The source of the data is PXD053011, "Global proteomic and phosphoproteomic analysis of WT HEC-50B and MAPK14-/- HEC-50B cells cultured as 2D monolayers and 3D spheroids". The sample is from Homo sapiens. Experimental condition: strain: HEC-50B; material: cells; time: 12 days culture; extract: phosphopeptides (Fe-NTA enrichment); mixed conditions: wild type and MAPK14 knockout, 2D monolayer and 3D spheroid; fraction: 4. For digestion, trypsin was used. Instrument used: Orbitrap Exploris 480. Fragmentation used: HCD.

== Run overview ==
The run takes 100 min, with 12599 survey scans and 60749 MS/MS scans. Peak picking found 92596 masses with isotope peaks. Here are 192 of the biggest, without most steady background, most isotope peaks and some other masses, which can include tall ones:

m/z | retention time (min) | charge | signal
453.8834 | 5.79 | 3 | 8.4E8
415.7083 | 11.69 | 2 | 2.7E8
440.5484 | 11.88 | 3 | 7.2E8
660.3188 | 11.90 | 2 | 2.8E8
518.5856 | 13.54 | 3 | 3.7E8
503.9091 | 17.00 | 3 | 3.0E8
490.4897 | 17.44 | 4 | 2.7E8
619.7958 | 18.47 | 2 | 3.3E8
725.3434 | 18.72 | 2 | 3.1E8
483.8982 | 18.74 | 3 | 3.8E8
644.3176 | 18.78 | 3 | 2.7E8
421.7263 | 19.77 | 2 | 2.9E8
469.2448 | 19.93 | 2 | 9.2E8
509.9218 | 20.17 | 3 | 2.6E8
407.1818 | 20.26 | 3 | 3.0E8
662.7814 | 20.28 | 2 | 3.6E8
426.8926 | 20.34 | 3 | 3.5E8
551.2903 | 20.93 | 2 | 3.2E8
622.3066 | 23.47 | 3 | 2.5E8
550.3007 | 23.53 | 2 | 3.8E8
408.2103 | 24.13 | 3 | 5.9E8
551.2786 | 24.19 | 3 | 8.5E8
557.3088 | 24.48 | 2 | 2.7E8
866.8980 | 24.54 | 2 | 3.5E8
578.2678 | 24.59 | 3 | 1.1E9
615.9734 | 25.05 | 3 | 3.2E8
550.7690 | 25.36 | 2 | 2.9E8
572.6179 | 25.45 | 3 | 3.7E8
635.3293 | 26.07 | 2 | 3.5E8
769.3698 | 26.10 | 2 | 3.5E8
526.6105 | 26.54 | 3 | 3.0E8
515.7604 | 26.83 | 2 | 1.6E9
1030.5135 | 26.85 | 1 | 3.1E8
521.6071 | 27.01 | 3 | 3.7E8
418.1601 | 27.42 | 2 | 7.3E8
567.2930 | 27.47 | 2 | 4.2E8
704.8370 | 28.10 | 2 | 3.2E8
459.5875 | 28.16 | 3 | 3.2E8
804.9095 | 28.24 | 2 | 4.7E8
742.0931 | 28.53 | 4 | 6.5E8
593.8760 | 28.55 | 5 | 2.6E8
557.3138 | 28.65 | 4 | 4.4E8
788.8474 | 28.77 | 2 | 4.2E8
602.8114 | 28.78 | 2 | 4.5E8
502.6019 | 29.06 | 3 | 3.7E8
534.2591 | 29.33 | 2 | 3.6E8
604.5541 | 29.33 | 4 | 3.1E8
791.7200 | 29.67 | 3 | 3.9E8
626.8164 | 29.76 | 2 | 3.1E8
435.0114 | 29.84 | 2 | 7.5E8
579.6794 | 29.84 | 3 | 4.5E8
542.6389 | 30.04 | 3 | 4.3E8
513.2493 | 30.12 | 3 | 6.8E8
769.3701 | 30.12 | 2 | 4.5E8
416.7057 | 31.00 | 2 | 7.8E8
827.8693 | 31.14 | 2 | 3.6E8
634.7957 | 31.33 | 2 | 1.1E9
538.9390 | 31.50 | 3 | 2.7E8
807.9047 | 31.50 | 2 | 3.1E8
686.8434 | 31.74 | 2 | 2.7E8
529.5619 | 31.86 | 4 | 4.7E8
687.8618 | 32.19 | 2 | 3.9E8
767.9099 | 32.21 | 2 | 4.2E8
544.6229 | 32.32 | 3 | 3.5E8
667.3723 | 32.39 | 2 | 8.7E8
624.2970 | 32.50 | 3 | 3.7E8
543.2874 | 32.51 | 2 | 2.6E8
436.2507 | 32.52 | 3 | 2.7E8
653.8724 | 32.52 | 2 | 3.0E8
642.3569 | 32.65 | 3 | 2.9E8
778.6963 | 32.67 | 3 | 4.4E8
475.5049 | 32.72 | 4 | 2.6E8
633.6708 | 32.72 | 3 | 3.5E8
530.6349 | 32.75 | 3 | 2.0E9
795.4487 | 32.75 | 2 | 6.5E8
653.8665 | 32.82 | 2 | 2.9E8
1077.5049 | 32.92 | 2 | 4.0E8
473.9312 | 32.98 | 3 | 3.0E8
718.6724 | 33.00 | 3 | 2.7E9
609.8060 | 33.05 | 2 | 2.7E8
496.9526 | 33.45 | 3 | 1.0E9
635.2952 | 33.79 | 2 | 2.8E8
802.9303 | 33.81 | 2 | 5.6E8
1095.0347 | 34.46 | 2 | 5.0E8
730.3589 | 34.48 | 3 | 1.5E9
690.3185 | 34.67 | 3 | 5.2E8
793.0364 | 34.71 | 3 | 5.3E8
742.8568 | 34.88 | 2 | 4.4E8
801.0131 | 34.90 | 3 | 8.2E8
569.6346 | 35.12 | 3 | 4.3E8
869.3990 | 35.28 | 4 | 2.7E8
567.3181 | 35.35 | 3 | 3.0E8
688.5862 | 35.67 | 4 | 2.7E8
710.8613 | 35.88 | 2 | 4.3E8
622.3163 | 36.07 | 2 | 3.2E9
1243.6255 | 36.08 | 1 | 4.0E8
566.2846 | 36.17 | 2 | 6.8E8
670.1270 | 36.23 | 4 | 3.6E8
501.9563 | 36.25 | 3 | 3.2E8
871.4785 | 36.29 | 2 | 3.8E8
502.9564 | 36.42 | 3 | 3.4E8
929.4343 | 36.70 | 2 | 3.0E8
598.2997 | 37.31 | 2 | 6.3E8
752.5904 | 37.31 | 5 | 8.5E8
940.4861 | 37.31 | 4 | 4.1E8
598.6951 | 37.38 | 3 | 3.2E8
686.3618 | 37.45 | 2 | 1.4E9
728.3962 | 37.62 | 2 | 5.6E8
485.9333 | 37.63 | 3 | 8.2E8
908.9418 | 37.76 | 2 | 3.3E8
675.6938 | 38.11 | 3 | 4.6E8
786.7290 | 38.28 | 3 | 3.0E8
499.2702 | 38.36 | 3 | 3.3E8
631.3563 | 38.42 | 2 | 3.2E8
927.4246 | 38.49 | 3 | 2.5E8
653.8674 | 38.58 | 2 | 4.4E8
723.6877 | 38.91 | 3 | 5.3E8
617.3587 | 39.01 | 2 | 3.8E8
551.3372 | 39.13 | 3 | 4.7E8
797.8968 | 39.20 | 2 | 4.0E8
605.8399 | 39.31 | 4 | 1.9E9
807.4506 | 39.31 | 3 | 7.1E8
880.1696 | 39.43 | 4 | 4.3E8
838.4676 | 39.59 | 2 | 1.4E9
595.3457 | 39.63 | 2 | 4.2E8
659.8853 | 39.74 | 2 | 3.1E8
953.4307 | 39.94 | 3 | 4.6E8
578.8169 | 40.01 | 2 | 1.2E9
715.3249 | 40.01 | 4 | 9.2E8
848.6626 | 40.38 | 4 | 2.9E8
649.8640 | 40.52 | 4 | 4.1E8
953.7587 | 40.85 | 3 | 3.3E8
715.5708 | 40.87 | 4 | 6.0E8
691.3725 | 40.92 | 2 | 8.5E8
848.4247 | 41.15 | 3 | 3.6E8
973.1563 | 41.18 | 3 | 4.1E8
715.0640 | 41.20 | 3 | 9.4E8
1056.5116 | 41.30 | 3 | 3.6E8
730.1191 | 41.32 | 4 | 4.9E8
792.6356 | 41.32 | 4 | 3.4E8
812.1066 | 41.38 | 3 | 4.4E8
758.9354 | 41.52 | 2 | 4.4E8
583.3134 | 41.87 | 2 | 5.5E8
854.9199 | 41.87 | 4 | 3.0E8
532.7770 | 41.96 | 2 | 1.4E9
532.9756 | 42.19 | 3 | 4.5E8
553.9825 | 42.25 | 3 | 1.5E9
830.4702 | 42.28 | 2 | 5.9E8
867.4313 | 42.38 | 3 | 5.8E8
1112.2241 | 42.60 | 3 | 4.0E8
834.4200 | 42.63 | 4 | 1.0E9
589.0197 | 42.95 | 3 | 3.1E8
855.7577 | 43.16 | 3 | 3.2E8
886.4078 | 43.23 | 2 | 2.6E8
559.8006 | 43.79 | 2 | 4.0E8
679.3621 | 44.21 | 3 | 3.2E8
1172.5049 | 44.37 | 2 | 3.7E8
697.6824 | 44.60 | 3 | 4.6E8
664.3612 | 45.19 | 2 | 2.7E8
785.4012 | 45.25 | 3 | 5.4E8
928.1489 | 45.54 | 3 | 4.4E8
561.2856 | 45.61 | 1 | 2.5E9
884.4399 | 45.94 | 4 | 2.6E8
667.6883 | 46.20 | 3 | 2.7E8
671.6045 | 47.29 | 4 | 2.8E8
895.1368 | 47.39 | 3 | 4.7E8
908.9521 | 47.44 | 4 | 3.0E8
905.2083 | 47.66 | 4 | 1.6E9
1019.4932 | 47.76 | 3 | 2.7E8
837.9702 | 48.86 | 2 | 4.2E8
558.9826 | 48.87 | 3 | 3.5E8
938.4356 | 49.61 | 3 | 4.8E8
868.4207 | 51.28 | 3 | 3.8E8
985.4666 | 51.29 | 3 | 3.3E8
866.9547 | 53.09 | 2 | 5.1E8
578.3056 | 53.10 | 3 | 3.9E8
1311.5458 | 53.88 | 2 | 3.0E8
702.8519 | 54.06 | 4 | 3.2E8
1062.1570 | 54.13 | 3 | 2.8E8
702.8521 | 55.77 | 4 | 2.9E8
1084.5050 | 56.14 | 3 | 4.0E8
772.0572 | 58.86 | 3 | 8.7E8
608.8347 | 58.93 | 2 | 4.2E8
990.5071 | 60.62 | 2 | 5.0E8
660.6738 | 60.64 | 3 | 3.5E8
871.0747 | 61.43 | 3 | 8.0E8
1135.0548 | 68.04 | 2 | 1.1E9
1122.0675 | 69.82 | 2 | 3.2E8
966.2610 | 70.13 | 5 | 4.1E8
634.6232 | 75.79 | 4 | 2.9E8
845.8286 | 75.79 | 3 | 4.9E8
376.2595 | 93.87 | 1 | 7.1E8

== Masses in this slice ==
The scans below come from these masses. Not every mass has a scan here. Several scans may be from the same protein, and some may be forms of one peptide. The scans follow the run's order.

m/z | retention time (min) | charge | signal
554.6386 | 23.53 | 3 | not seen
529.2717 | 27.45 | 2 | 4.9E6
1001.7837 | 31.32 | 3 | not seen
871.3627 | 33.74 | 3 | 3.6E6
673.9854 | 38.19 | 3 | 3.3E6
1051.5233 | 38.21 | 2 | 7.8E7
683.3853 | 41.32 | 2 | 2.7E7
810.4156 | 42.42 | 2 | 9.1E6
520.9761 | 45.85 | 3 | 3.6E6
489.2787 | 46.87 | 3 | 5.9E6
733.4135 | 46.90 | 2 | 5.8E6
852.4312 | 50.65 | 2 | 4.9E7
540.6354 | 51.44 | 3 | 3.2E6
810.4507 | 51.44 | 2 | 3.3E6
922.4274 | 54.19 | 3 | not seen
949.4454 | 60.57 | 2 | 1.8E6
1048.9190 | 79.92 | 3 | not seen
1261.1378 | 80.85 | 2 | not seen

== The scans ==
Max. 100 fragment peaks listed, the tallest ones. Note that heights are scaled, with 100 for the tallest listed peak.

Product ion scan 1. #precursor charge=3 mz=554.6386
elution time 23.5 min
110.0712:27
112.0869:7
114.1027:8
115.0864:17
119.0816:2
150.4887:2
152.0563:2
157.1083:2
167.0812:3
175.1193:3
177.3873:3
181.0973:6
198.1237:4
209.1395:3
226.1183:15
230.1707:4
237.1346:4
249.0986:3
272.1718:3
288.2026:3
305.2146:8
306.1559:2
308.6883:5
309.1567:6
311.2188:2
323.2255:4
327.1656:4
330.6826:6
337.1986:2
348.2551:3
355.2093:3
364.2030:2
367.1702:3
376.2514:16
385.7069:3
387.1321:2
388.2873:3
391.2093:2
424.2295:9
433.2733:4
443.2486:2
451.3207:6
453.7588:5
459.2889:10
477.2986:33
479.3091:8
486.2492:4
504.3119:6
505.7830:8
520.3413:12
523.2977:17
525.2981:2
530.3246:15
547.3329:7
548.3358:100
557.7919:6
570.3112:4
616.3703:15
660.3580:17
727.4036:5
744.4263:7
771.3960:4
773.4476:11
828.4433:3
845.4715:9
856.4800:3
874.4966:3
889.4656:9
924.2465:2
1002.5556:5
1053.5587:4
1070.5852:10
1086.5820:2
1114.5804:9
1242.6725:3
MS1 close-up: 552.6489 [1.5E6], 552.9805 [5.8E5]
Candidate sequences:
1) (tmtpro)-EEPITS(ph)LGK(tmtpro), leaning
2) (tmtpro)-EEPIT(ph)SLGK(tmtpro), doubtful
Same sequence; the site is what is uncertain.
Source protein: SH2 domain-containing protein 4A (SH2D4A, Q9H788)
Peak labels, taking the likeliest candidate: 451.3207 -> y1 | 311.2188 -> y3++ | 889.4656 -> y5 | 1002.5556 -> y6 | 660.3580 -> b3 | 773.4476 -> b4 | 874.4966 -> b5 | 771.3960 -> y4-NH3 | 385.7069 -> y4-H2O++ | 856.4800 -> b5-H2O | 305.2146 -> whole tag

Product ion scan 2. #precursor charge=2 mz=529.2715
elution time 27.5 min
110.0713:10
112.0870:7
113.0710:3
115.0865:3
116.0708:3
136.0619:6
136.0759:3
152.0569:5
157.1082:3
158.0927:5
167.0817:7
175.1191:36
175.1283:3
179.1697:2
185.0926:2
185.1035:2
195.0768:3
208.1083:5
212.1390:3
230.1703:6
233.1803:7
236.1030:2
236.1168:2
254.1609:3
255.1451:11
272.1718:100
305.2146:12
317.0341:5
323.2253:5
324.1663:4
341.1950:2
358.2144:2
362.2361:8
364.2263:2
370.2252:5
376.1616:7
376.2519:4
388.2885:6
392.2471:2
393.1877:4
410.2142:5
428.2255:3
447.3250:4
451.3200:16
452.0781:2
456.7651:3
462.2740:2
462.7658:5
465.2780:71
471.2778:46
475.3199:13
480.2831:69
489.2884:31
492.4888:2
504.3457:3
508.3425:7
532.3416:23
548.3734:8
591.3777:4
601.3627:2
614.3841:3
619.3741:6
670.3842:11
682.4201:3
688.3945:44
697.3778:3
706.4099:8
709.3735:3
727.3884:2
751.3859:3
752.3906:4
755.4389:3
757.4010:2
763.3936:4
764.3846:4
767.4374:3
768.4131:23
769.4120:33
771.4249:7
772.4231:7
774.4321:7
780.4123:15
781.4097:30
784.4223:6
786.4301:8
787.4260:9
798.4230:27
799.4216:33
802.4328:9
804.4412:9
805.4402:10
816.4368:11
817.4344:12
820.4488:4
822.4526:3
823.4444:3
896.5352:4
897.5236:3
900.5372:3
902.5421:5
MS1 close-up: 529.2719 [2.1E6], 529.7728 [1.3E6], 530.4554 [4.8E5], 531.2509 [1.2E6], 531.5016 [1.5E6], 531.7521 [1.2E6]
Candidate sequences:
1) (tmtpro)-GLSGS(ph)PR, leaning
2) (tmtpro)-GLGSS(ph)PR, doubtful
These differ by one swap of neighbours.
Source protein: Acidic amino acid decarboxylase GADL1 (GADL1, Q6ZQY3), if the peptide is right
Peak labels, taking the likeliest candidate: 175.1191 -> y1 | 272.1718 -> y2 | 362.2361 -> b1 | 475.3199 -> b2 | 619.3741 -> b4 | 157.1082 -> y1-H2O | 158.0927 -> y1-NH3 | 254.1609 -> y2-H2O | 255.1451 -> y2-NH3 | 341.1950 -> y3-H3PO4 | 601.3627 -> b4-H2O | 688.3945 -> b5-H3PO4 | 447.3250 -> a2 | 591.3777 -> a4 | 480.2831 -> prec-H3PO4++ | 112.0870 -> immonium R-NH3 | 305.2146 -> whole tag

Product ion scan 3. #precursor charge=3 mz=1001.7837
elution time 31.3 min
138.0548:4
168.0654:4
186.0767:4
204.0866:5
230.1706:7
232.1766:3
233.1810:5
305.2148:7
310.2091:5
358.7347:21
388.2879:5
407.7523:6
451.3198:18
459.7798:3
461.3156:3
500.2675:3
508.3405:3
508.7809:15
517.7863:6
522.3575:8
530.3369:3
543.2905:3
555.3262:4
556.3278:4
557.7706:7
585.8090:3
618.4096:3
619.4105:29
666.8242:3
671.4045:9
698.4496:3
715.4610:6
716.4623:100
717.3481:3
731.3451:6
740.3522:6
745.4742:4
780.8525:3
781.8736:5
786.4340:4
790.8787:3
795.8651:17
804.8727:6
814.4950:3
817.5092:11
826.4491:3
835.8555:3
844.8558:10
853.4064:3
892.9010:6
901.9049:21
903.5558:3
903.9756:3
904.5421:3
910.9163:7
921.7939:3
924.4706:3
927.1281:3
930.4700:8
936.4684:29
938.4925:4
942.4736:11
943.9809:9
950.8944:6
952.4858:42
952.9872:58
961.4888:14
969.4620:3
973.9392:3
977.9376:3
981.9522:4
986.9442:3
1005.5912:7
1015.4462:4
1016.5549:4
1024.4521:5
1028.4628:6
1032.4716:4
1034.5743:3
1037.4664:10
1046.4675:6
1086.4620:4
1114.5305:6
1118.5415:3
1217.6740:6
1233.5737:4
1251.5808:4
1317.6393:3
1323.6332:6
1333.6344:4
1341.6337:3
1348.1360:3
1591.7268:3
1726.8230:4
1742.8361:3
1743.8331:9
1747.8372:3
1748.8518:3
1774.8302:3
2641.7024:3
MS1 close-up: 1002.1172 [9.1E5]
Candidate sequences:
1) (tmtpro)-RRQS(ph)SDSC(cam)S(ph)EEPDSTTPPAK(tmtpro), tentative
2) (tmtpro)-RRQS(ph)SDS(ph)C(cam)SEEPDSTTPPAK(tmtpro), tentative
Same sequence; the site is what is uncertain.
Source protein: Zinc finger protein 687 (ZNF687, Q8N1G0)
Peak labels, taking the likeliest candidate: 451.3198 -> y1 | 522.3575 -> y2 | 619.4105 -> y3 | 310.2091 -> y3++ | 716.4623 -> y4 | 358.7347 -> y4++ | 817.5092 -> y5 | 459.7798 -> y6++ | 1005.5912 -> y7 | 1217.6740 -> y9 | 461.3156 -> b1 | 745.4742 -> b3 | 1114.5305 -> b6 | 557.7706 -> b6++ | 698.4496 -> y4-H2O | 814.4950 -> b4-H3PO4 | 407.7523 -> b4-H3PO4++ | 1016.5549 -> b6-H3PO4 | 508.7809 -> b6-H3PO4++ | 844.8558 -> b11-H3PO4++ | 950.8944 -> b13-H3PO4++ | 305.2148 -> whole tag

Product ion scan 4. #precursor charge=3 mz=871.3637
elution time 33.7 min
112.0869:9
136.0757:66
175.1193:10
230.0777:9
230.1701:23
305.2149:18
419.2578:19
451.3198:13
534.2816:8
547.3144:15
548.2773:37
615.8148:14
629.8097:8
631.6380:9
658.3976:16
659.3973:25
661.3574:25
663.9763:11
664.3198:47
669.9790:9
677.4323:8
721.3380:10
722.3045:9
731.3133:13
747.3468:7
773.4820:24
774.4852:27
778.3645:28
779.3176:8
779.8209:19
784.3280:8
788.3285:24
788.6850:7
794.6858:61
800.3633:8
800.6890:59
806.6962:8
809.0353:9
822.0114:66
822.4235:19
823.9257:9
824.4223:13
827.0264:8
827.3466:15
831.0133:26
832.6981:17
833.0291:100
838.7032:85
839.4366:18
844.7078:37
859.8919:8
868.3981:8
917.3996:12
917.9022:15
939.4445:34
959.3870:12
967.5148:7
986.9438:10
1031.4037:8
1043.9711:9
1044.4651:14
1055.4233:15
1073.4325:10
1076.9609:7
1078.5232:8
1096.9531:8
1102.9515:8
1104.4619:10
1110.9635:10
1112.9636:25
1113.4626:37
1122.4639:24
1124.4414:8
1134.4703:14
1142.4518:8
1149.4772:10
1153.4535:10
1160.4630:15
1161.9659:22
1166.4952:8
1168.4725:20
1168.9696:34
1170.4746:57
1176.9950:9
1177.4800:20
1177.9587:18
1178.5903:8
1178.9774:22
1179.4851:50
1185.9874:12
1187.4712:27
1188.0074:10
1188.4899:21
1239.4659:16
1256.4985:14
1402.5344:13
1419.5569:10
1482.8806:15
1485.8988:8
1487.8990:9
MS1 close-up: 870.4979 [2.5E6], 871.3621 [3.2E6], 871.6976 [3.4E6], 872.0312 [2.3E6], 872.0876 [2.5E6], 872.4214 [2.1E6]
Candidate sequences:
1) (tmtpro)-NQGGYDRYS(ph)GGNYRDNYDN, confident
Source protein: RNA-binding protein 3 (RBM3, P98179)
Peak labels: 959.3870 -> y7 | 1073.4325 -> y8 | 1187.4712 -> y10 | 419.2578 -> b1 | 547.3144 -> b2 | 661.3574 -> b4 | 824.4223 -> b5 | 939.4445 -> b6 | 548.2773 -> b7++ | 629.8097 -> b8++ | 827.3466 -> b12++ | 986.9438 -> b14++ | 1044.4651 -> b15++ | 230.0777 -> y2-H2O | 1055.4233 -> y8-H2O | 1256.4985 -> y11-H3PO4 | 1419.5569 -> y12-H3PO4 | 788.3285 -> y13-H3PO4++ | 1078.5232 -> b7-NH3 | 664.3198 -> b9-H3PO4++ | 721.3380 -> b11-H3PO4++ | 778.3645 -> b12-H3PO4++ | 859.8919 -> b13-H3PO4++ | 838.7032 -> prec-H3PO4+++ | 112.0869 -> immonium R-NH3 | 136.0757 -> immonium Y | 305.2149 -> whole tag

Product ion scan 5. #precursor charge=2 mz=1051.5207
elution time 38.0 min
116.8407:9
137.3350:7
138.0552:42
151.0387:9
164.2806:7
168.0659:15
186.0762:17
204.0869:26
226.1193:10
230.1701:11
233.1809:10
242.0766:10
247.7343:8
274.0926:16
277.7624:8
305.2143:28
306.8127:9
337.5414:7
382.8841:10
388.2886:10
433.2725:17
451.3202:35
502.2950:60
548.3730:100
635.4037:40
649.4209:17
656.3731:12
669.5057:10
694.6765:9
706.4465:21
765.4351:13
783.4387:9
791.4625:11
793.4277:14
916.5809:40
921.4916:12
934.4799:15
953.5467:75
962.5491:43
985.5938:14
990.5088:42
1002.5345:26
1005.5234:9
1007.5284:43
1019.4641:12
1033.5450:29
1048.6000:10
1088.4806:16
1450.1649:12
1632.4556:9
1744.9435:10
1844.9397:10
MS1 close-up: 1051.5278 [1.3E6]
Candidate sequences:
1) (tmtpro)-QS(ph)PGHQS(ph)PLASPK(tmtpro), confident
Source protein: Zinc finger protein 687 (ZNF687, Q8N1G0)
Peak labels: 451.3202 -> y1 | 548.3730 -> y2 | 635.4037 -> y3 | 706.4465 -> y4 | 916.5809 -> y6 | 433.2725 -> b1 | 1019.4641 -> b6 | 985.5938 -> y7-H3PO4 | 502.2950 -> b2-H3PO4 | 656.3731 -> b4-H3PO4 | 793.4277 -> b5-H3PO4 | 921.4916 -> b6-H3PO4 | 1088.4806 -> b7-H3PO4 | 1002.5345 -> prec-H3PO4++ | 305.2143 -> whole tag

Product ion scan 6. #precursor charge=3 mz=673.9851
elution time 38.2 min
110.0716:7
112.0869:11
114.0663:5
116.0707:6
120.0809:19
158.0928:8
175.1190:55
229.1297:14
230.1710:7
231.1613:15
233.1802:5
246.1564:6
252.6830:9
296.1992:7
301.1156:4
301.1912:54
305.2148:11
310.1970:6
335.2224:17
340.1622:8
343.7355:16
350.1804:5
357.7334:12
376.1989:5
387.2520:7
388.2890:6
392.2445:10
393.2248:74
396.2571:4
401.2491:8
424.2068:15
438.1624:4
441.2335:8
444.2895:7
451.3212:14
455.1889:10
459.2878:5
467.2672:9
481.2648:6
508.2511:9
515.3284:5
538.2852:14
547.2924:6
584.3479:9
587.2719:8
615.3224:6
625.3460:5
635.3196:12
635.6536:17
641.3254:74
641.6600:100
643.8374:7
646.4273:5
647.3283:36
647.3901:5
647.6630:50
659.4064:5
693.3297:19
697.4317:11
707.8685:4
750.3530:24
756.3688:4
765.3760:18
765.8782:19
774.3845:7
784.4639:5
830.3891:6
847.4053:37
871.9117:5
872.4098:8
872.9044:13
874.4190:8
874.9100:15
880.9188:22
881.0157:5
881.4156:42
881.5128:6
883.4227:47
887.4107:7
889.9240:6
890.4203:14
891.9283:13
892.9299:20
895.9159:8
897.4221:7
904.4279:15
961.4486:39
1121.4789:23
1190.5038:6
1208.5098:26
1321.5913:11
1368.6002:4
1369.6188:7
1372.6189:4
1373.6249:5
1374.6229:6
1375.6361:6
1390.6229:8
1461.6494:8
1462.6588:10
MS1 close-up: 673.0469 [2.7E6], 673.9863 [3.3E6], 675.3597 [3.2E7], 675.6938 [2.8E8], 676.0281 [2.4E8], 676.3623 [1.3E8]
Candidate sequences:
1) (tmtpro)-RAS(ph)LSC(cam)GGPGGQDFAR, confident
Source protein: HMG box-containing protein 1 (HBP1, O60381)
Peak labels: 175.1190 -> y1 | 246.1564 -> y2 | 393.2248 -> y3 | 508.2511 -> y4 | 693.3297 -> y6 | 750.3530 -> y7 | 847.4053 -> y8 | 424.2068 -> y8++ | 904.4279 -> y9 | 961.4486 -> y10 | 1121.4789 -> y11 | 1208.5098 -> y12 | 1321.5913 -> y13 | 231.1613 -> b1++ | 350.1804 -> b3++ | 587.2719 -> b8++ | 158.0928 -> y1-NH3 | 229.1297 -> y2-NH3 | 376.1989 -> y3-NH3 | 1190.5038 -> y12-H2O | 1390.6229 -> y14-H3PO4 | 1461.6494 -> y15-H3PO4 | 515.3284 -> b2-NH3 | 301.1912 -> b3-H3PO4++ | 357.7334 -> b4-H3PO4++ | 401.2491 -> b5-H3PO4++ | 441.2335 -> b5-H2O++ | 481.2648 -> b6-H3PO4++ | 538.2852 -> b8-H3PO4++ | 615.3224 -> b10-H3PO4++ | 643.8374 -> b11-H3PO4++ | 707.8685 -> b12-H3PO4++ | 765.3760 -> b13-H3PO4++ | 641.3254 -> prec-H3PO4+++ | 301.1156 -> int GQD | 340.1622 -> int PGGQ | 455.1889 -> int PGGQD | 112.0869 -> immonium R-NH3 | 120.0809 -> immonium F | 305.2148 -> whole tag | 641.6600 -> prec-H3PO4+++ iso1 | 765.8782 -> b13-H3PO4++ iso1 | 1462.6588 -> y15-H3PO4 iso1

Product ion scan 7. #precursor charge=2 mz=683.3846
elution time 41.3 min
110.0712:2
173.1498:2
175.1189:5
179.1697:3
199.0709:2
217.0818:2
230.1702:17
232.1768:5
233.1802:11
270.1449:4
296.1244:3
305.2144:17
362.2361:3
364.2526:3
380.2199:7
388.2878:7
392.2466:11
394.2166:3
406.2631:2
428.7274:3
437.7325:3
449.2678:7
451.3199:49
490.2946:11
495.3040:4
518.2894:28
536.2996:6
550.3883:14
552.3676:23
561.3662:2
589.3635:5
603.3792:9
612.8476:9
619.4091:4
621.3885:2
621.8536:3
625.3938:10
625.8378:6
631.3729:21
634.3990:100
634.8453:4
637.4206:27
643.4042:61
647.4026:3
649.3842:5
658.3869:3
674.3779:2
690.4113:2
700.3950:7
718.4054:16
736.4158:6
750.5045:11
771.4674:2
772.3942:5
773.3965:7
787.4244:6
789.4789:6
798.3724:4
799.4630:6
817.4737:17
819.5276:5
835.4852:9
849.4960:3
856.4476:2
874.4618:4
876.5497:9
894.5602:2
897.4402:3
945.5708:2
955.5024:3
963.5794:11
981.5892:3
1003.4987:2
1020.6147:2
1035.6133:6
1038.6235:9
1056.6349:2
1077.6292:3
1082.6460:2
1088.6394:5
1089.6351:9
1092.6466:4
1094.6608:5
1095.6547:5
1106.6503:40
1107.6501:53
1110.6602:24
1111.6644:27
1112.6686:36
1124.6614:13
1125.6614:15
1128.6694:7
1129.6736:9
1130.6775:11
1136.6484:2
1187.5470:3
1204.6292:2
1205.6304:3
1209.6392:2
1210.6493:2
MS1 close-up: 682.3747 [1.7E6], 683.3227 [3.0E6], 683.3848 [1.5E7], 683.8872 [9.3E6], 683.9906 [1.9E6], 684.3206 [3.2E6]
Candidate sequences:
1) (tmtpro)-SGS(ph)ISVK(tmtpro), fairly confident
Source protein: Arginine/serine-rich protein PNISR (PNISR, Q8TF01)
Peak labels: 451.3199 -> y1 | 550.3883 -> y2 | 637.4206 -> y3 | 750.5045 -> y4 | 392.2466 -> b1 | 449.2678 -> b2 | 619.4091 -> y3-H2O | 819.5276 -> y5-H3PO4 | 876.5497 -> y6-H3PO4 | 518.2894 -> b3-H3PO4 | 631.3729 -> b4-H3PO4 | 718.4054 -> b5-H3PO4 | 798.3724 -> b5-H2O | 817.4737 -> b6-H3PO4 | 897.4402 -> b6-H2O | 364.2526 -> a1 | 634.3990 -> prec-H3PO4++ | 674.3779 -> prec-H2O++ | 305.2144 -> whole tag

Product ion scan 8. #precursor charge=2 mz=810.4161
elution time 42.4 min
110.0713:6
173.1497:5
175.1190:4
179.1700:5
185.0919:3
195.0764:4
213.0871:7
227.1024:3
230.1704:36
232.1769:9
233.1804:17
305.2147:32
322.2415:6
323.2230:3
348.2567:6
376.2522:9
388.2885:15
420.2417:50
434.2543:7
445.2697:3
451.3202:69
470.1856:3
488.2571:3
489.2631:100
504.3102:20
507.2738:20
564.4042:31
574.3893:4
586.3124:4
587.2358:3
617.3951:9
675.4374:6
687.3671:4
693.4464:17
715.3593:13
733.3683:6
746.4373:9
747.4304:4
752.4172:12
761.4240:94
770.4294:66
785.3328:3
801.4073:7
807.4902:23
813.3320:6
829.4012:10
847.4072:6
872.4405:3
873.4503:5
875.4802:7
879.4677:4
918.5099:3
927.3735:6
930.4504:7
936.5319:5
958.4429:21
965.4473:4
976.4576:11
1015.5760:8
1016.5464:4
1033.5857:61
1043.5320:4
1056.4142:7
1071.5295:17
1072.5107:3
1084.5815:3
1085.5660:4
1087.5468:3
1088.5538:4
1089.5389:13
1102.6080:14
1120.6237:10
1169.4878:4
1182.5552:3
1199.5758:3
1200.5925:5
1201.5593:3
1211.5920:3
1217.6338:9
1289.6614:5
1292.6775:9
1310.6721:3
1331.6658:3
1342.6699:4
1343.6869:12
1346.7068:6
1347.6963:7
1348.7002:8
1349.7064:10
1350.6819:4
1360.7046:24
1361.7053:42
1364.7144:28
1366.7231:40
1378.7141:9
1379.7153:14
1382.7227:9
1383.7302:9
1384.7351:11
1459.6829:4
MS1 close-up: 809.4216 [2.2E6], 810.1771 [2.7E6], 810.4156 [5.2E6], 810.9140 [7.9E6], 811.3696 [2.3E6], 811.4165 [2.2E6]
Candidate sequences:
1) (tmtpro)-DS(ph)PENELK(tmtpro), confident
Source protein: InaD-like protein (PATJ, Q8NI35)
Peak labels: 451.3202 -> y1 | 564.4042 -> y2 | 693.4464 -> y3 | 807.4902 -> y4 | 936.5319 -> y5 | 1033.5857 -> y6 | 1200.5925 -> y7 | 420.2417 -> b1 | 587.2358 -> b2 | 813.3320 -> b4 | 927.3735 -> b5 | 1056.4142 -> b6 | 675.4374 -> y3-H2O | 1015.5760 -> y6-H2O | 1102.6080 -> y7-H3PO4 | 489.2631 -> b2-H3PO4 | 586.3124 -> b3-H3PO4 | 715.3593 -> b4-H3PO4 | 829.4012 -> b5-H3PO4 | 958.4429 -> b6-H3PO4 | 1071.5295 -> b7-H3PO4 | 761.4240 -> prec-H3PO4++ | 801.4073 -> prec-H2O++ | 227.1024 -> int PE | 470.1856 -> int PENE | 305.2147 -> whole tag

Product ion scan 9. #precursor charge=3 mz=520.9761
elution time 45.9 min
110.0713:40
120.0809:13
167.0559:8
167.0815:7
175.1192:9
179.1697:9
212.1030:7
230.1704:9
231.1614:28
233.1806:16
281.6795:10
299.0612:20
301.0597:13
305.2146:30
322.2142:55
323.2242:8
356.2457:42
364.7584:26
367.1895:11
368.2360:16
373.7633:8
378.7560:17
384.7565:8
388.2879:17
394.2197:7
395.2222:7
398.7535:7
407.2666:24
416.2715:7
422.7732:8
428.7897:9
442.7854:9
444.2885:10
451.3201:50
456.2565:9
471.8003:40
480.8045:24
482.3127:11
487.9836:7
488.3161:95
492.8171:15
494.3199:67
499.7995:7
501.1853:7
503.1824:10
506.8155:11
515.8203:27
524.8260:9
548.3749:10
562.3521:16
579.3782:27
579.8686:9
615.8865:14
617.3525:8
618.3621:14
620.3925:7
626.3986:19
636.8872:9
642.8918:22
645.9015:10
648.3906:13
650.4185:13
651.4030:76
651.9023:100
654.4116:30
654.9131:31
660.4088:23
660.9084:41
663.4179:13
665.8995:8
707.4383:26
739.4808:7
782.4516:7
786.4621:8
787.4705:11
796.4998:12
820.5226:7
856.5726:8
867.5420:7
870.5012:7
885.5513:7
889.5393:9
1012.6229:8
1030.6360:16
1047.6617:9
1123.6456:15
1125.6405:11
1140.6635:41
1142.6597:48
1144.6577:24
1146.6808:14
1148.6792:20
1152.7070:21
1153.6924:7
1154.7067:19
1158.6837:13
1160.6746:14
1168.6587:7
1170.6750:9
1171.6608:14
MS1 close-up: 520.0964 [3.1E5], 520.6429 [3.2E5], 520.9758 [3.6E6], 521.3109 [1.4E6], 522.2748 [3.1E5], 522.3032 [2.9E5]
Candidate sequences:
1) (tmtpro)-RLS(ph)LGAQK(tmtpro), confident
Source protein: SH2 domain-containing protein 4A (SH2D4A, Q9H788)
Peak labels: 451.3201 -> y1 | 579.3782 -> y2 | 650.4185 -> y3 | 707.4383 -> y4 | 820.5226 -> y5 | 231.1614 -> b1++ | 456.2565 -> b5++ | 562.3521 -> y2-NH3 | 281.6795 -> y2-NH3++ | 889.5393 -> y6-H3PO4 | 322.2142 -> b3-H3PO4++ | 378.7560 -> b4-H3PO4++ | 407.2666 -> b5-H3PO4++ | 442.7854 -> b6-H3PO4++ | 1012.6229 -> b7-H3PO4 | 506.8155 -> b7-H3PO4++ | 488.3161 -> prec-H3PO4+++ | 305.2146 -> whole tag

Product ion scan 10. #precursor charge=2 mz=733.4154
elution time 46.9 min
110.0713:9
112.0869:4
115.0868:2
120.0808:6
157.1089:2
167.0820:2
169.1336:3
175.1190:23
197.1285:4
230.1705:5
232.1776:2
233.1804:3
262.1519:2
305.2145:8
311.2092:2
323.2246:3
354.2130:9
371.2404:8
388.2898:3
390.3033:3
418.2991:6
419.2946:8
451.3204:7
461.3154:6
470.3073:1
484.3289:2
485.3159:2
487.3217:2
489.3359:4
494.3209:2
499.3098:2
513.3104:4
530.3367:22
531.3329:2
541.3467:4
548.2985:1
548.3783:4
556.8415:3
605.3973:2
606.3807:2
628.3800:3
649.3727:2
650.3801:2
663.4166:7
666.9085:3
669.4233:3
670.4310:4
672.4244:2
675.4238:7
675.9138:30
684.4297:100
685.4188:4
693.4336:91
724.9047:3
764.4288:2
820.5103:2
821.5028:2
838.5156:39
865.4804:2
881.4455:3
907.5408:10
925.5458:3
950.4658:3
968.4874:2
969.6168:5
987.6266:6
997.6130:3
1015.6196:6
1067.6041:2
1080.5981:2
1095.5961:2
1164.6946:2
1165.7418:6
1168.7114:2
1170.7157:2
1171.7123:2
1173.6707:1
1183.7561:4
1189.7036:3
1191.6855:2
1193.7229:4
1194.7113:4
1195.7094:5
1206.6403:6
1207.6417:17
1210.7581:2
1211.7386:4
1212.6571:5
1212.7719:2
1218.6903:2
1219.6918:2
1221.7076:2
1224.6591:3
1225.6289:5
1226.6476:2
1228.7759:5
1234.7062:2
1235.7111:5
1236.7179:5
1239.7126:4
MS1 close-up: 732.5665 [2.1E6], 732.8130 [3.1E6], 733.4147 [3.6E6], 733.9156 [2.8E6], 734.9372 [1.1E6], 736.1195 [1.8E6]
Candidate sequences:
1) (tmtpro)-RS(ph)PLSGIPVR, confident
Source protein: Cytospin-B (SPECC1, Q5M775)
Peak labels: 175.1190 -> y1 | 371.2404 -> y3 | 484.3289 -> y4 | 541.3467 -> y5 | 628.3800 -> y6 | 838.5156 -> y8 | 461.3154 -> b1 | 1095.5961 -> b7 | 548.2985 -> b7++ | 157.1089 -> y1-H2O | 354.2130 -> y3-NH3 | 820.5103 -> y8-H2O | 907.5408 -> y9-H3PO4 | 530.3367 -> b2-H3PO4 | 997.6130 -> b7-H3PO4 | 499.3098 -> b7-H3PO4++ | 684.4297 -> prec-H3PO4++ | 724.9047 -> prec-NH3++ | 112.0869 -> immonium R-NH3 | 305.2145 -> whole tag

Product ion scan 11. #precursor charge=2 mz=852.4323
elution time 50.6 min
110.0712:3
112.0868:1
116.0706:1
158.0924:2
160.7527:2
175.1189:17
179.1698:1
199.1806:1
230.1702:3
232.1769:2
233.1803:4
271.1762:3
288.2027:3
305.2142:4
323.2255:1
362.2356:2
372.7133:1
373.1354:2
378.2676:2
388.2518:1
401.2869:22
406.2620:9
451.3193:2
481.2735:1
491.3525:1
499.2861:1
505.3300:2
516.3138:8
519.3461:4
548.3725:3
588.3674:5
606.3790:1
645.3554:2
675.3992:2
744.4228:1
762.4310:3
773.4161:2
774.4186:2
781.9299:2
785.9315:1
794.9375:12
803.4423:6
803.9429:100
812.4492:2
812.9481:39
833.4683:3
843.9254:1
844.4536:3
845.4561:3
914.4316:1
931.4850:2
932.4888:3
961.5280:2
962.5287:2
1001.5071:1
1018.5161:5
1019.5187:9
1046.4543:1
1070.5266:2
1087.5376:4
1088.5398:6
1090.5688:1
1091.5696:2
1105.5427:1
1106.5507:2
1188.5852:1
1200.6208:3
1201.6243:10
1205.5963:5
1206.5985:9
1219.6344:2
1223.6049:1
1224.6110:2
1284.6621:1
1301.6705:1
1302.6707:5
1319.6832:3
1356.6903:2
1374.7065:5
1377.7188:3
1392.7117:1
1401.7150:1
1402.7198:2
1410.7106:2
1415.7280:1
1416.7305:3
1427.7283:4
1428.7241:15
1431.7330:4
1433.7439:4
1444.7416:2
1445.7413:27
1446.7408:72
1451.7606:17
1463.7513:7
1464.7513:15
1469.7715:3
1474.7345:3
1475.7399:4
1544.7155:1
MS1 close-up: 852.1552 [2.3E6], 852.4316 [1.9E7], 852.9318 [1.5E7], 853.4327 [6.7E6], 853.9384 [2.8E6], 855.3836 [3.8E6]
Candidate sequences:
1) (tmtpro)-TLS(ph)SSAQEDIIR, fairly confident
2) (tmtpro)-TLSS(ph)SAQEDIIR, doubtful
Same sequence; the site is what is uncertain.
Source protein: SH2 domain-containing protein 4A (SH2D4A, Q9H788)
Peak labels, taking the likeliest candidate: 175.1189 -> y1 | 288.2027 -> y2 | 401.2869 -> y3 | 516.3138 -> y4 | 645.3554 -> y5 | 773.4161 -> y6 | 844.4536 -> y7 | 931.4850 -> y8 | 1018.5161 -> y9 | 406.2620 -> b1 | 519.3461 -> b2 | 158.0924 -> y1-NH3 | 271.1762 -> y2-NH3 | 499.2861 -> y4-NH3 | 1087.5376 -> y10-H3PO4 | 1200.6208 -> y11-H3PO4 | 588.3674 -> b3-H3PO4 | 675.3992 -> b4-H3PO4 | 762.4310 -> b5-H3PO4 | 833.4683 -> b6-H3PO4 | 961.5280 -> b7-H3PO4 | 1090.5688 -> b8-H3PO4 | 1205.5963 -> b9-H3PO4 | 378.2676 -> a1 | 491.3525 -> a2 | 803.4423 -> prec-H3PO4++ | 373.1354 -> int QED | 112.0868 -> immonium R-NH3 | 305.2142 -> whole tag | 962.5287 -> b7-H3PO4 iso1 | 1091.5696 -> b8-H3PO4 iso1

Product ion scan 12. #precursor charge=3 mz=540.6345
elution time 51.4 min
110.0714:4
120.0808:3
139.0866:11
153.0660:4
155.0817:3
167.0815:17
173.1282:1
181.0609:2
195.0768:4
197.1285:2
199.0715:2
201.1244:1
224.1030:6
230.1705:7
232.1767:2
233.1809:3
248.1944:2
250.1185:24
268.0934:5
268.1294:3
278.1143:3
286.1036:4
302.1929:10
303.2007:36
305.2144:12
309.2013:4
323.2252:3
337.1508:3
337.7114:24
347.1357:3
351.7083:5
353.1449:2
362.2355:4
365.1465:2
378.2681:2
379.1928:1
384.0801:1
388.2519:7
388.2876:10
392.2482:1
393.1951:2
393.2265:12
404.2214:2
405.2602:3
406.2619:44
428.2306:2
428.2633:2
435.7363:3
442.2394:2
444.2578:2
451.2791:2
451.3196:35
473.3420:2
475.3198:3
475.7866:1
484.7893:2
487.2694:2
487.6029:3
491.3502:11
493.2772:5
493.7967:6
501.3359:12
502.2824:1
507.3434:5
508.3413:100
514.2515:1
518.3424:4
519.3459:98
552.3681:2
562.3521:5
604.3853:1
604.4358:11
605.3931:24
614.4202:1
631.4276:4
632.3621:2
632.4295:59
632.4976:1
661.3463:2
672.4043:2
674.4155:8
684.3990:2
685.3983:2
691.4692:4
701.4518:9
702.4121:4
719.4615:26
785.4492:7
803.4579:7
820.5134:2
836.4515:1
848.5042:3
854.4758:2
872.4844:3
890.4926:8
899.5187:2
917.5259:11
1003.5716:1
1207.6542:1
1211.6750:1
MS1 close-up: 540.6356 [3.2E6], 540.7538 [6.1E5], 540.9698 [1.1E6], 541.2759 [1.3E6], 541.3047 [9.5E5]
Candidate sequences:
1) (tmtpro)-TLLSES(ph)PGK(tmtpro), confident
Source protein: Endoribonuclease Dicer (DICER1, Q9UPY3)
Peak labels: 451.3196 -> y1 | 508.3413 -> y2 | 605.3931 -> y3 | 303.2007 -> y3++ | 406.2619 -> b1 | 519.3459 -> b2 | 632.4295 -> b3 | 719.4615 -> b4 | 848.5042 -> b5 | 674.4155 -> y4-H3PO4 | 337.7114 -> y4-H3PO4++ | 803.4579 -> y5-H3PO4 | 890.4926 -> y6-H3PO4 | 1003.5716 -> y7-H3PO4 | 501.3359 -> b2-H2O | 614.4202 -> b3-H2O | 701.4518 -> b4-H2O | 917.5259 -> b6-H3PO4 | 378.2681 -> a1 | 491.3502 -> a2 | 604.4358 -> a3 | 691.4692 -> a4 | 820.5134 -> a5 | 155.0817 -> int PG | 173.1282 -> int LS-CO | 201.1244 -> int LS | 384.0801 -> int SES(ph) | 305.2144 -> whole tag

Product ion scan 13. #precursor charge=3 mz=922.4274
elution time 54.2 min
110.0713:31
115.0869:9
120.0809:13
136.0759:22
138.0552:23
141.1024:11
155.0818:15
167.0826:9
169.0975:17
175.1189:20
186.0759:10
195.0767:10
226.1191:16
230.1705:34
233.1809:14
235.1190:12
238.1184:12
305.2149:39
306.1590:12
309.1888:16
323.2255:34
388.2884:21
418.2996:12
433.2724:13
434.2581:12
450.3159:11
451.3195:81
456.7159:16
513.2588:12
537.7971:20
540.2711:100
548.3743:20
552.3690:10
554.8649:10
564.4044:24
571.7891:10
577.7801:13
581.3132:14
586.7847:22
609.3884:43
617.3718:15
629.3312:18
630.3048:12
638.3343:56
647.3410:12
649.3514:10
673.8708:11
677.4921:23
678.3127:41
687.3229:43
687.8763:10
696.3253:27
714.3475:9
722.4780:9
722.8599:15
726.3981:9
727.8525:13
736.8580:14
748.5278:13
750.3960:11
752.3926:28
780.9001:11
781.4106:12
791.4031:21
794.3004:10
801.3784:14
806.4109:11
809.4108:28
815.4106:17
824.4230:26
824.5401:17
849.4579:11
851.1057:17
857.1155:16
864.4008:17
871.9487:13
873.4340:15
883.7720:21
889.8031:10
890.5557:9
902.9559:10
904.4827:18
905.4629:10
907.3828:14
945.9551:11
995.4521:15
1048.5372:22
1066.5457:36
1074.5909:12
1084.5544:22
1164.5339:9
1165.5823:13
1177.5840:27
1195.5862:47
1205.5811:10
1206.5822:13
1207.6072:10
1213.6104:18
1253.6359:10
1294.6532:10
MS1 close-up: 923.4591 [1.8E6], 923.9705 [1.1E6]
Candidate sequences:
1) (tmtpro)-RSS(ph)AGSLESNVEGSIISS(ph)PHMR, tentative
2) (tmtpro)-RS(ph)SAGSLESNVEGSIISS(ph)PHMR, doubtful
3) (tmtpro)-RSSAGS(ph)LESNVEGSIISS(ph)PHMR, doubtful
Same sequence; the site is what is uncertain.
Source protein: Isoform 3 of IQ motif and SEC7 domain-containing protein 1 (IQSEC1, Q6DN90-3)
Peak labels, taking the likeliest candidate: 175.1189 -> y1 | 306.1590 -> y2 | 540.2711 -> y4 | 794.3004 -> y6 | 907.3828 -> y7 | 1164.5339 -> y10 | 586.7847 -> b8++ | 630.3048 -> b9++ | 687.3229 -> b10++ | 736.8580 -> b11++ | 801.3784 -> b12++ | 696.3253 -> y6-H3PO4 | 809.4108 -> y7-H3PO4 | 1066.5457 -> y10-H3PO4 | 1195.5862 -> y11-H3PO4 | 1294.6532 -> y12-H3PO4 | 617.3718 -> b3-H3PO4 | 309.1888 -> b3-H3PO4++ | 456.7159 -> b6-H2O++ | 513.2588 -> b7-H2O++ | 1074.5909 -> b8-H3PO4 | 537.7971 -> b8-H3PO4++ | 577.7801 -> b8-H2O++ | 581.3132 -> b9-H3PO4++ | 638.3343 -> b10-H3PO4++ | 678.3127 -> b10-H2O++ | 727.8525 -> b11-H2O++ | 752.3926 -> b12-H3PO4++ | 780.9001 -> b13-H3PO4++ | 824.4230 -> b14-H3PO4++ | 864.4008 -> b14-H2O++ | 235.1190 -> int PH | 110.0713 -> immonium H | 305.2149 -> whole tag

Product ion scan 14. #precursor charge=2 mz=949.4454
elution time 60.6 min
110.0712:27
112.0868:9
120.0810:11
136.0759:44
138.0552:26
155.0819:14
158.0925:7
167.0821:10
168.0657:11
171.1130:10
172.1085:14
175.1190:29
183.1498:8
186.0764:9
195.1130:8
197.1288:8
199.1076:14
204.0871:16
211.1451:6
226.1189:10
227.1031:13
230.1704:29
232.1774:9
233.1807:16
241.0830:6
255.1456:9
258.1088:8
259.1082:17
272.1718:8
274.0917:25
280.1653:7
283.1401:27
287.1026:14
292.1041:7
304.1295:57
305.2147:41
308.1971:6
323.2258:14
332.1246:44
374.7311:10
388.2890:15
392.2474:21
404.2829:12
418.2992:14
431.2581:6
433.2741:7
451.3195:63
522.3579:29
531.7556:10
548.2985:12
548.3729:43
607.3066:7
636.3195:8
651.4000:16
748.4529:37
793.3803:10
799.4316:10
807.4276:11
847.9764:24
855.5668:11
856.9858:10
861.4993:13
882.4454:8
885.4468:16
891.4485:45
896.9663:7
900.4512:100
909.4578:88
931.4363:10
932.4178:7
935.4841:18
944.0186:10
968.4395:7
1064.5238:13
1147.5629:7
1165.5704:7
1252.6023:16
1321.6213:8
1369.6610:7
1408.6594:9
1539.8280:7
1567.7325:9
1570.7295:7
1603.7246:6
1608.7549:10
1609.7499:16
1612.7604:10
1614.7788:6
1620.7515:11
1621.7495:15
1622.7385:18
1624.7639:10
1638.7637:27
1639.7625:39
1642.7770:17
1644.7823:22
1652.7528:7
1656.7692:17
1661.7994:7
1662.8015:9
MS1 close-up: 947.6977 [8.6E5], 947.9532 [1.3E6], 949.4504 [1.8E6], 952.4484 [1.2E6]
Candidate sequences:
1) (tmtpro)-SSS(ph)STEQSLMMGLR, leaning
2) (tmtpro)-SS(ph)SSTEQSLMMGLR, doubtful
Same sequence; the site is what is uncertain.
Source protein: Zinc finger protein 687 (ZNF687, Q8N1G0)
Peak labels, taking the likeliest candidate: 175.1190 -> y1 | 607.3066 -> y5 | 807.4276 -> y7 | 935.4841 -> y8 | 1064.5238 -> y9 | 1165.5704 -> y10 | 1252.6023 -> y11 | 392.2474 -> b1 | 158.0925 -> y1-NH3 | 1147.5629 -> y10-H2O | 1321.6213 -> y12-H3PO4 | 1408.6594 -> y13-H3PO4 | 548.2985 -> b3-H3PO4 | 900.4512 -> prec-H3PO4++ | 112.0868 -> immonium R-NH3 | 305.2147 -> whole tag

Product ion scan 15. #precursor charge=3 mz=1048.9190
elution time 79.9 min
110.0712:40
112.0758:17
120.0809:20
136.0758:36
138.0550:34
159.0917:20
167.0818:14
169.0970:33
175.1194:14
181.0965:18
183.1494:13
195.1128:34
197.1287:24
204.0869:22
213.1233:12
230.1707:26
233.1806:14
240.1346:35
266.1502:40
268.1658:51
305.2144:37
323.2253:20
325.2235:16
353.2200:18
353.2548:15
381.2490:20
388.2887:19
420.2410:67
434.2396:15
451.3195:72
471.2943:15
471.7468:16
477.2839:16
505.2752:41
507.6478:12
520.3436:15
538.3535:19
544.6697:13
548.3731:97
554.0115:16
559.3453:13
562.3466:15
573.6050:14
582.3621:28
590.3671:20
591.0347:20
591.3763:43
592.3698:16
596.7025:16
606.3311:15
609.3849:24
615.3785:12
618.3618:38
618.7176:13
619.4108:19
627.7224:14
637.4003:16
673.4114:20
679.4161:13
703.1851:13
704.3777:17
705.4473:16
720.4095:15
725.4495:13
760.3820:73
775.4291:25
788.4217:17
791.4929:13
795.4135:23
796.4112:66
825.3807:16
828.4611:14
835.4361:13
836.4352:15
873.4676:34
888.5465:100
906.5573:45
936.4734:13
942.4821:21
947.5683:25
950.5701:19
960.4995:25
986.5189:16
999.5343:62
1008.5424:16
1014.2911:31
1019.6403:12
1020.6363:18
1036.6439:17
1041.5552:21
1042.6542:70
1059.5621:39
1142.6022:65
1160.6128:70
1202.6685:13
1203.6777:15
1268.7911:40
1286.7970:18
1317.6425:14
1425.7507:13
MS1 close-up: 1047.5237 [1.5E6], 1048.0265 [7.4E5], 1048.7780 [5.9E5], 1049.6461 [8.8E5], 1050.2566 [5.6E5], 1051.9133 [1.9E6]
Candidate sequences:
1) (tmtpro)-DPAGDISVTPPAPAALPVALPTVAS(ph)K(tmtpro) picked at isotope +1, leaning
2) (tmtpro)-DPAGDISVTPPAPAALPVALPT(ph)VASK(tmtpro) picked at isotope +1, doubtful
Same sequence; the site is what is uncertain.
Source protein: InaD-like protein (PATJ, Q8NI35)
Peak labels, taking the likeliest candidate: 451.3195 -> y1 | 788.4217 -> y4 | 986.5189 -> y6 | 420.2410 -> b1 | 760.3820 -> b5 | 873.4676 -> b6 | 960.4995 -> b7 | 1059.5621 -> b8 | 1160.6128 -> b9 | 1425.7507 -> b12 | 520.3436 -> y2-H3PO4 | 591.3763 -> y3-H3PO4 | 791.4929 -> y5-H3PO4 | 888.5465 -> y6-H3PO4 | 1268.7911 -> y10-H3PO4 | 942.4821 -> b7-H2O | 1041.5552 -> b8-H2O | 1142.6022 -> b9-H2O | 240.1346 -> int APA | 266.1502 -> int PPA | 268.1658 -> int PVA | 353.2200 -> int PAAL | 381.2490 -> int ALPV | 434.2396 -> int PPAPA | 505.2752 -> int PPAPAA | 305.2144 -> whole tag

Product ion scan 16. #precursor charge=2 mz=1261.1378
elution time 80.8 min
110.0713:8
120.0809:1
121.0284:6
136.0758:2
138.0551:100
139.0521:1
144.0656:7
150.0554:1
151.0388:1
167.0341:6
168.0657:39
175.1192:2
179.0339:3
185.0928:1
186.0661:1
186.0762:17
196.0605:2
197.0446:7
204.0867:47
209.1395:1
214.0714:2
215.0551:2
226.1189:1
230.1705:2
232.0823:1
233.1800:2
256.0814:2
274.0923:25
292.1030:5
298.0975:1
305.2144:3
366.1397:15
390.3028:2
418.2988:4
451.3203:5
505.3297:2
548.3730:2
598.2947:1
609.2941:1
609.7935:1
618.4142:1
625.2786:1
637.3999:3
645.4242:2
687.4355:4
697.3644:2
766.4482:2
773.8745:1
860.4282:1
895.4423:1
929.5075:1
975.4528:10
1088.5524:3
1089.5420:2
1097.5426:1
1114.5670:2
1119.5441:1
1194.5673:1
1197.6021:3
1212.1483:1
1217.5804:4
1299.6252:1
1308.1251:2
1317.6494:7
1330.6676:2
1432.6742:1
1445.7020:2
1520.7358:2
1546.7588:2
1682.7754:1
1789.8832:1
Candidate sequences:
1) (tmtpro)-ISLS(ph)PFSTTDSAYEWK(tmtpro) picked at isotope +1, leaning
2) (tmtpro)-ISLSPFS(ph)TTDSAYEWK(tmtpro) picked at isotope +1, doubtful
Same sequence; the site is what is uncertain.
Source protein: Endoribonuclease Dicer (DICER1, Q9UPY3), if the peptide is right
Peak labels, taking the likeliest candidate: 451.3203 -> y1 | 637.3999 -> y2 | 766.4482 -> y3 | 929.5075 -> y4 | 418.2988 -> b1 | 505.3297 -> b2 | 618.4142 -> b3 | 1520.7358 -> b11 | 687.4355 -> b4-H3PO4 | 390.3028 -> a1 | 120.0809 -> immonium F | 136.0758 -> immonium Y | 305.2144 -> whole tag

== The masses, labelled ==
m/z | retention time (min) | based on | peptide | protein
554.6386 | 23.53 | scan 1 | (tmtpro)-EEPITS(ph)LGK(tmtpro) (site uncertain) | SH2D4A
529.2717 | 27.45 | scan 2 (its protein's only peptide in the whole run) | (tmtpro)-GLSGS(ph)PR (uncertain) | GADL1, if the peptide is right (rests on one peptide)
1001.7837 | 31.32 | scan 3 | (tmtpro)-RRQS(ph)SDSC(cam)S(ph)EEPDSTTPPAK(tmtpro) (site uncertain) | ZNF687
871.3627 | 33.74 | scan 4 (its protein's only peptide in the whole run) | (tmtpro)-NQGGYDRYS(ph)GGNYRDNYDN | RBM3 (rests on one peptide)
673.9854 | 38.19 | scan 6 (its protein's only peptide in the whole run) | (tmtpro)-RAS(ph)LSC(cam)GGPGGQDFAR | HBP1 (rests on one peptide)
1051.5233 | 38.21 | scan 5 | (tmtpro)-QS(ph)PGHQS(ph)PLASPK(tmtpro) | ZNF687
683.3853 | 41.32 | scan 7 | (tmtpro)-SGS(ph)ISVK(tmtpro) | PNISR
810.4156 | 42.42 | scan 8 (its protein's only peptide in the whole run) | (tmtpro)-DS(ph)PENELK(tmtpro) | PATJ (rests on one peptide)
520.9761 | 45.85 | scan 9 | (tmtpro)-RLS(ph)LGAQK(tmtpro) | SH2D4A
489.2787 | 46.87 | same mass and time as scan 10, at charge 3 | (tmtpro)-RS(ph)PLSGIPVR | SPECC1
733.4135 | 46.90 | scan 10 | (tmtpro)-RS(ph)PLSGIPVR | SPECC1
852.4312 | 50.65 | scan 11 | (tmtpro)-TLS(ph)SSAQEDIIR (site uncertain) | SH2D4A
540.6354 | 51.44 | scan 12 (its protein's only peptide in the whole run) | (tmtpro)-TLLSES(ph)PGK(tmtpro) | DICER1 (rests on one peptide)
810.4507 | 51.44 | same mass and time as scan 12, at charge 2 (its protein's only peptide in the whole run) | (tmtpro)-TLLSES(ph)PGK(tmtpro) | DICER1 (rests on one peptide)
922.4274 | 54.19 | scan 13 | (tmtpro)-RSS(ph)AGSLESNVEGSIISS(ph)PHMR (site uncertain) | IQSEC1
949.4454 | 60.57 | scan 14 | (tmtpro)-SSS(ph)STEQSLMMGLR (site uncertain) | ZNF687
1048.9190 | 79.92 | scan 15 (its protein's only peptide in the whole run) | (tmtpro)-DPAGDISVTPPAPAALPVALPTVAS(ph)K(tmtpro) picked at isotope +1 (site uncertain) | PATJ (rests on one peptide)
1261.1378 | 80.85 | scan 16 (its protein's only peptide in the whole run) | (tmtpro)-ISLS(ph)PFSTTDSAYEWK(tmtpro) picked at isotope +1 (uncertain) | DICER1, if the peptide is right (rests on one peptide)

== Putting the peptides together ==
- Scans 1, 9 and 11: 3 peptides of SH2 domain-containing protein 4A (SH2D4A, Q9H788). These scans cover residues 259-266, 313-324 and 425-433 of its 454 residues.
- Scans 3, 5 and 14: 3 peptides of Zinc finger protein 687 (ZNF687, Q8N1G0). These scans cover residues 265-277, 1079-1098 and 1116-1129 of its 1237 residues.
- Scans 8 and 15: 2 peptides of InaD-like protein (PATJ, Q8NI35). These scans cover residues 327-352 and 521-528 of its 1801 residues.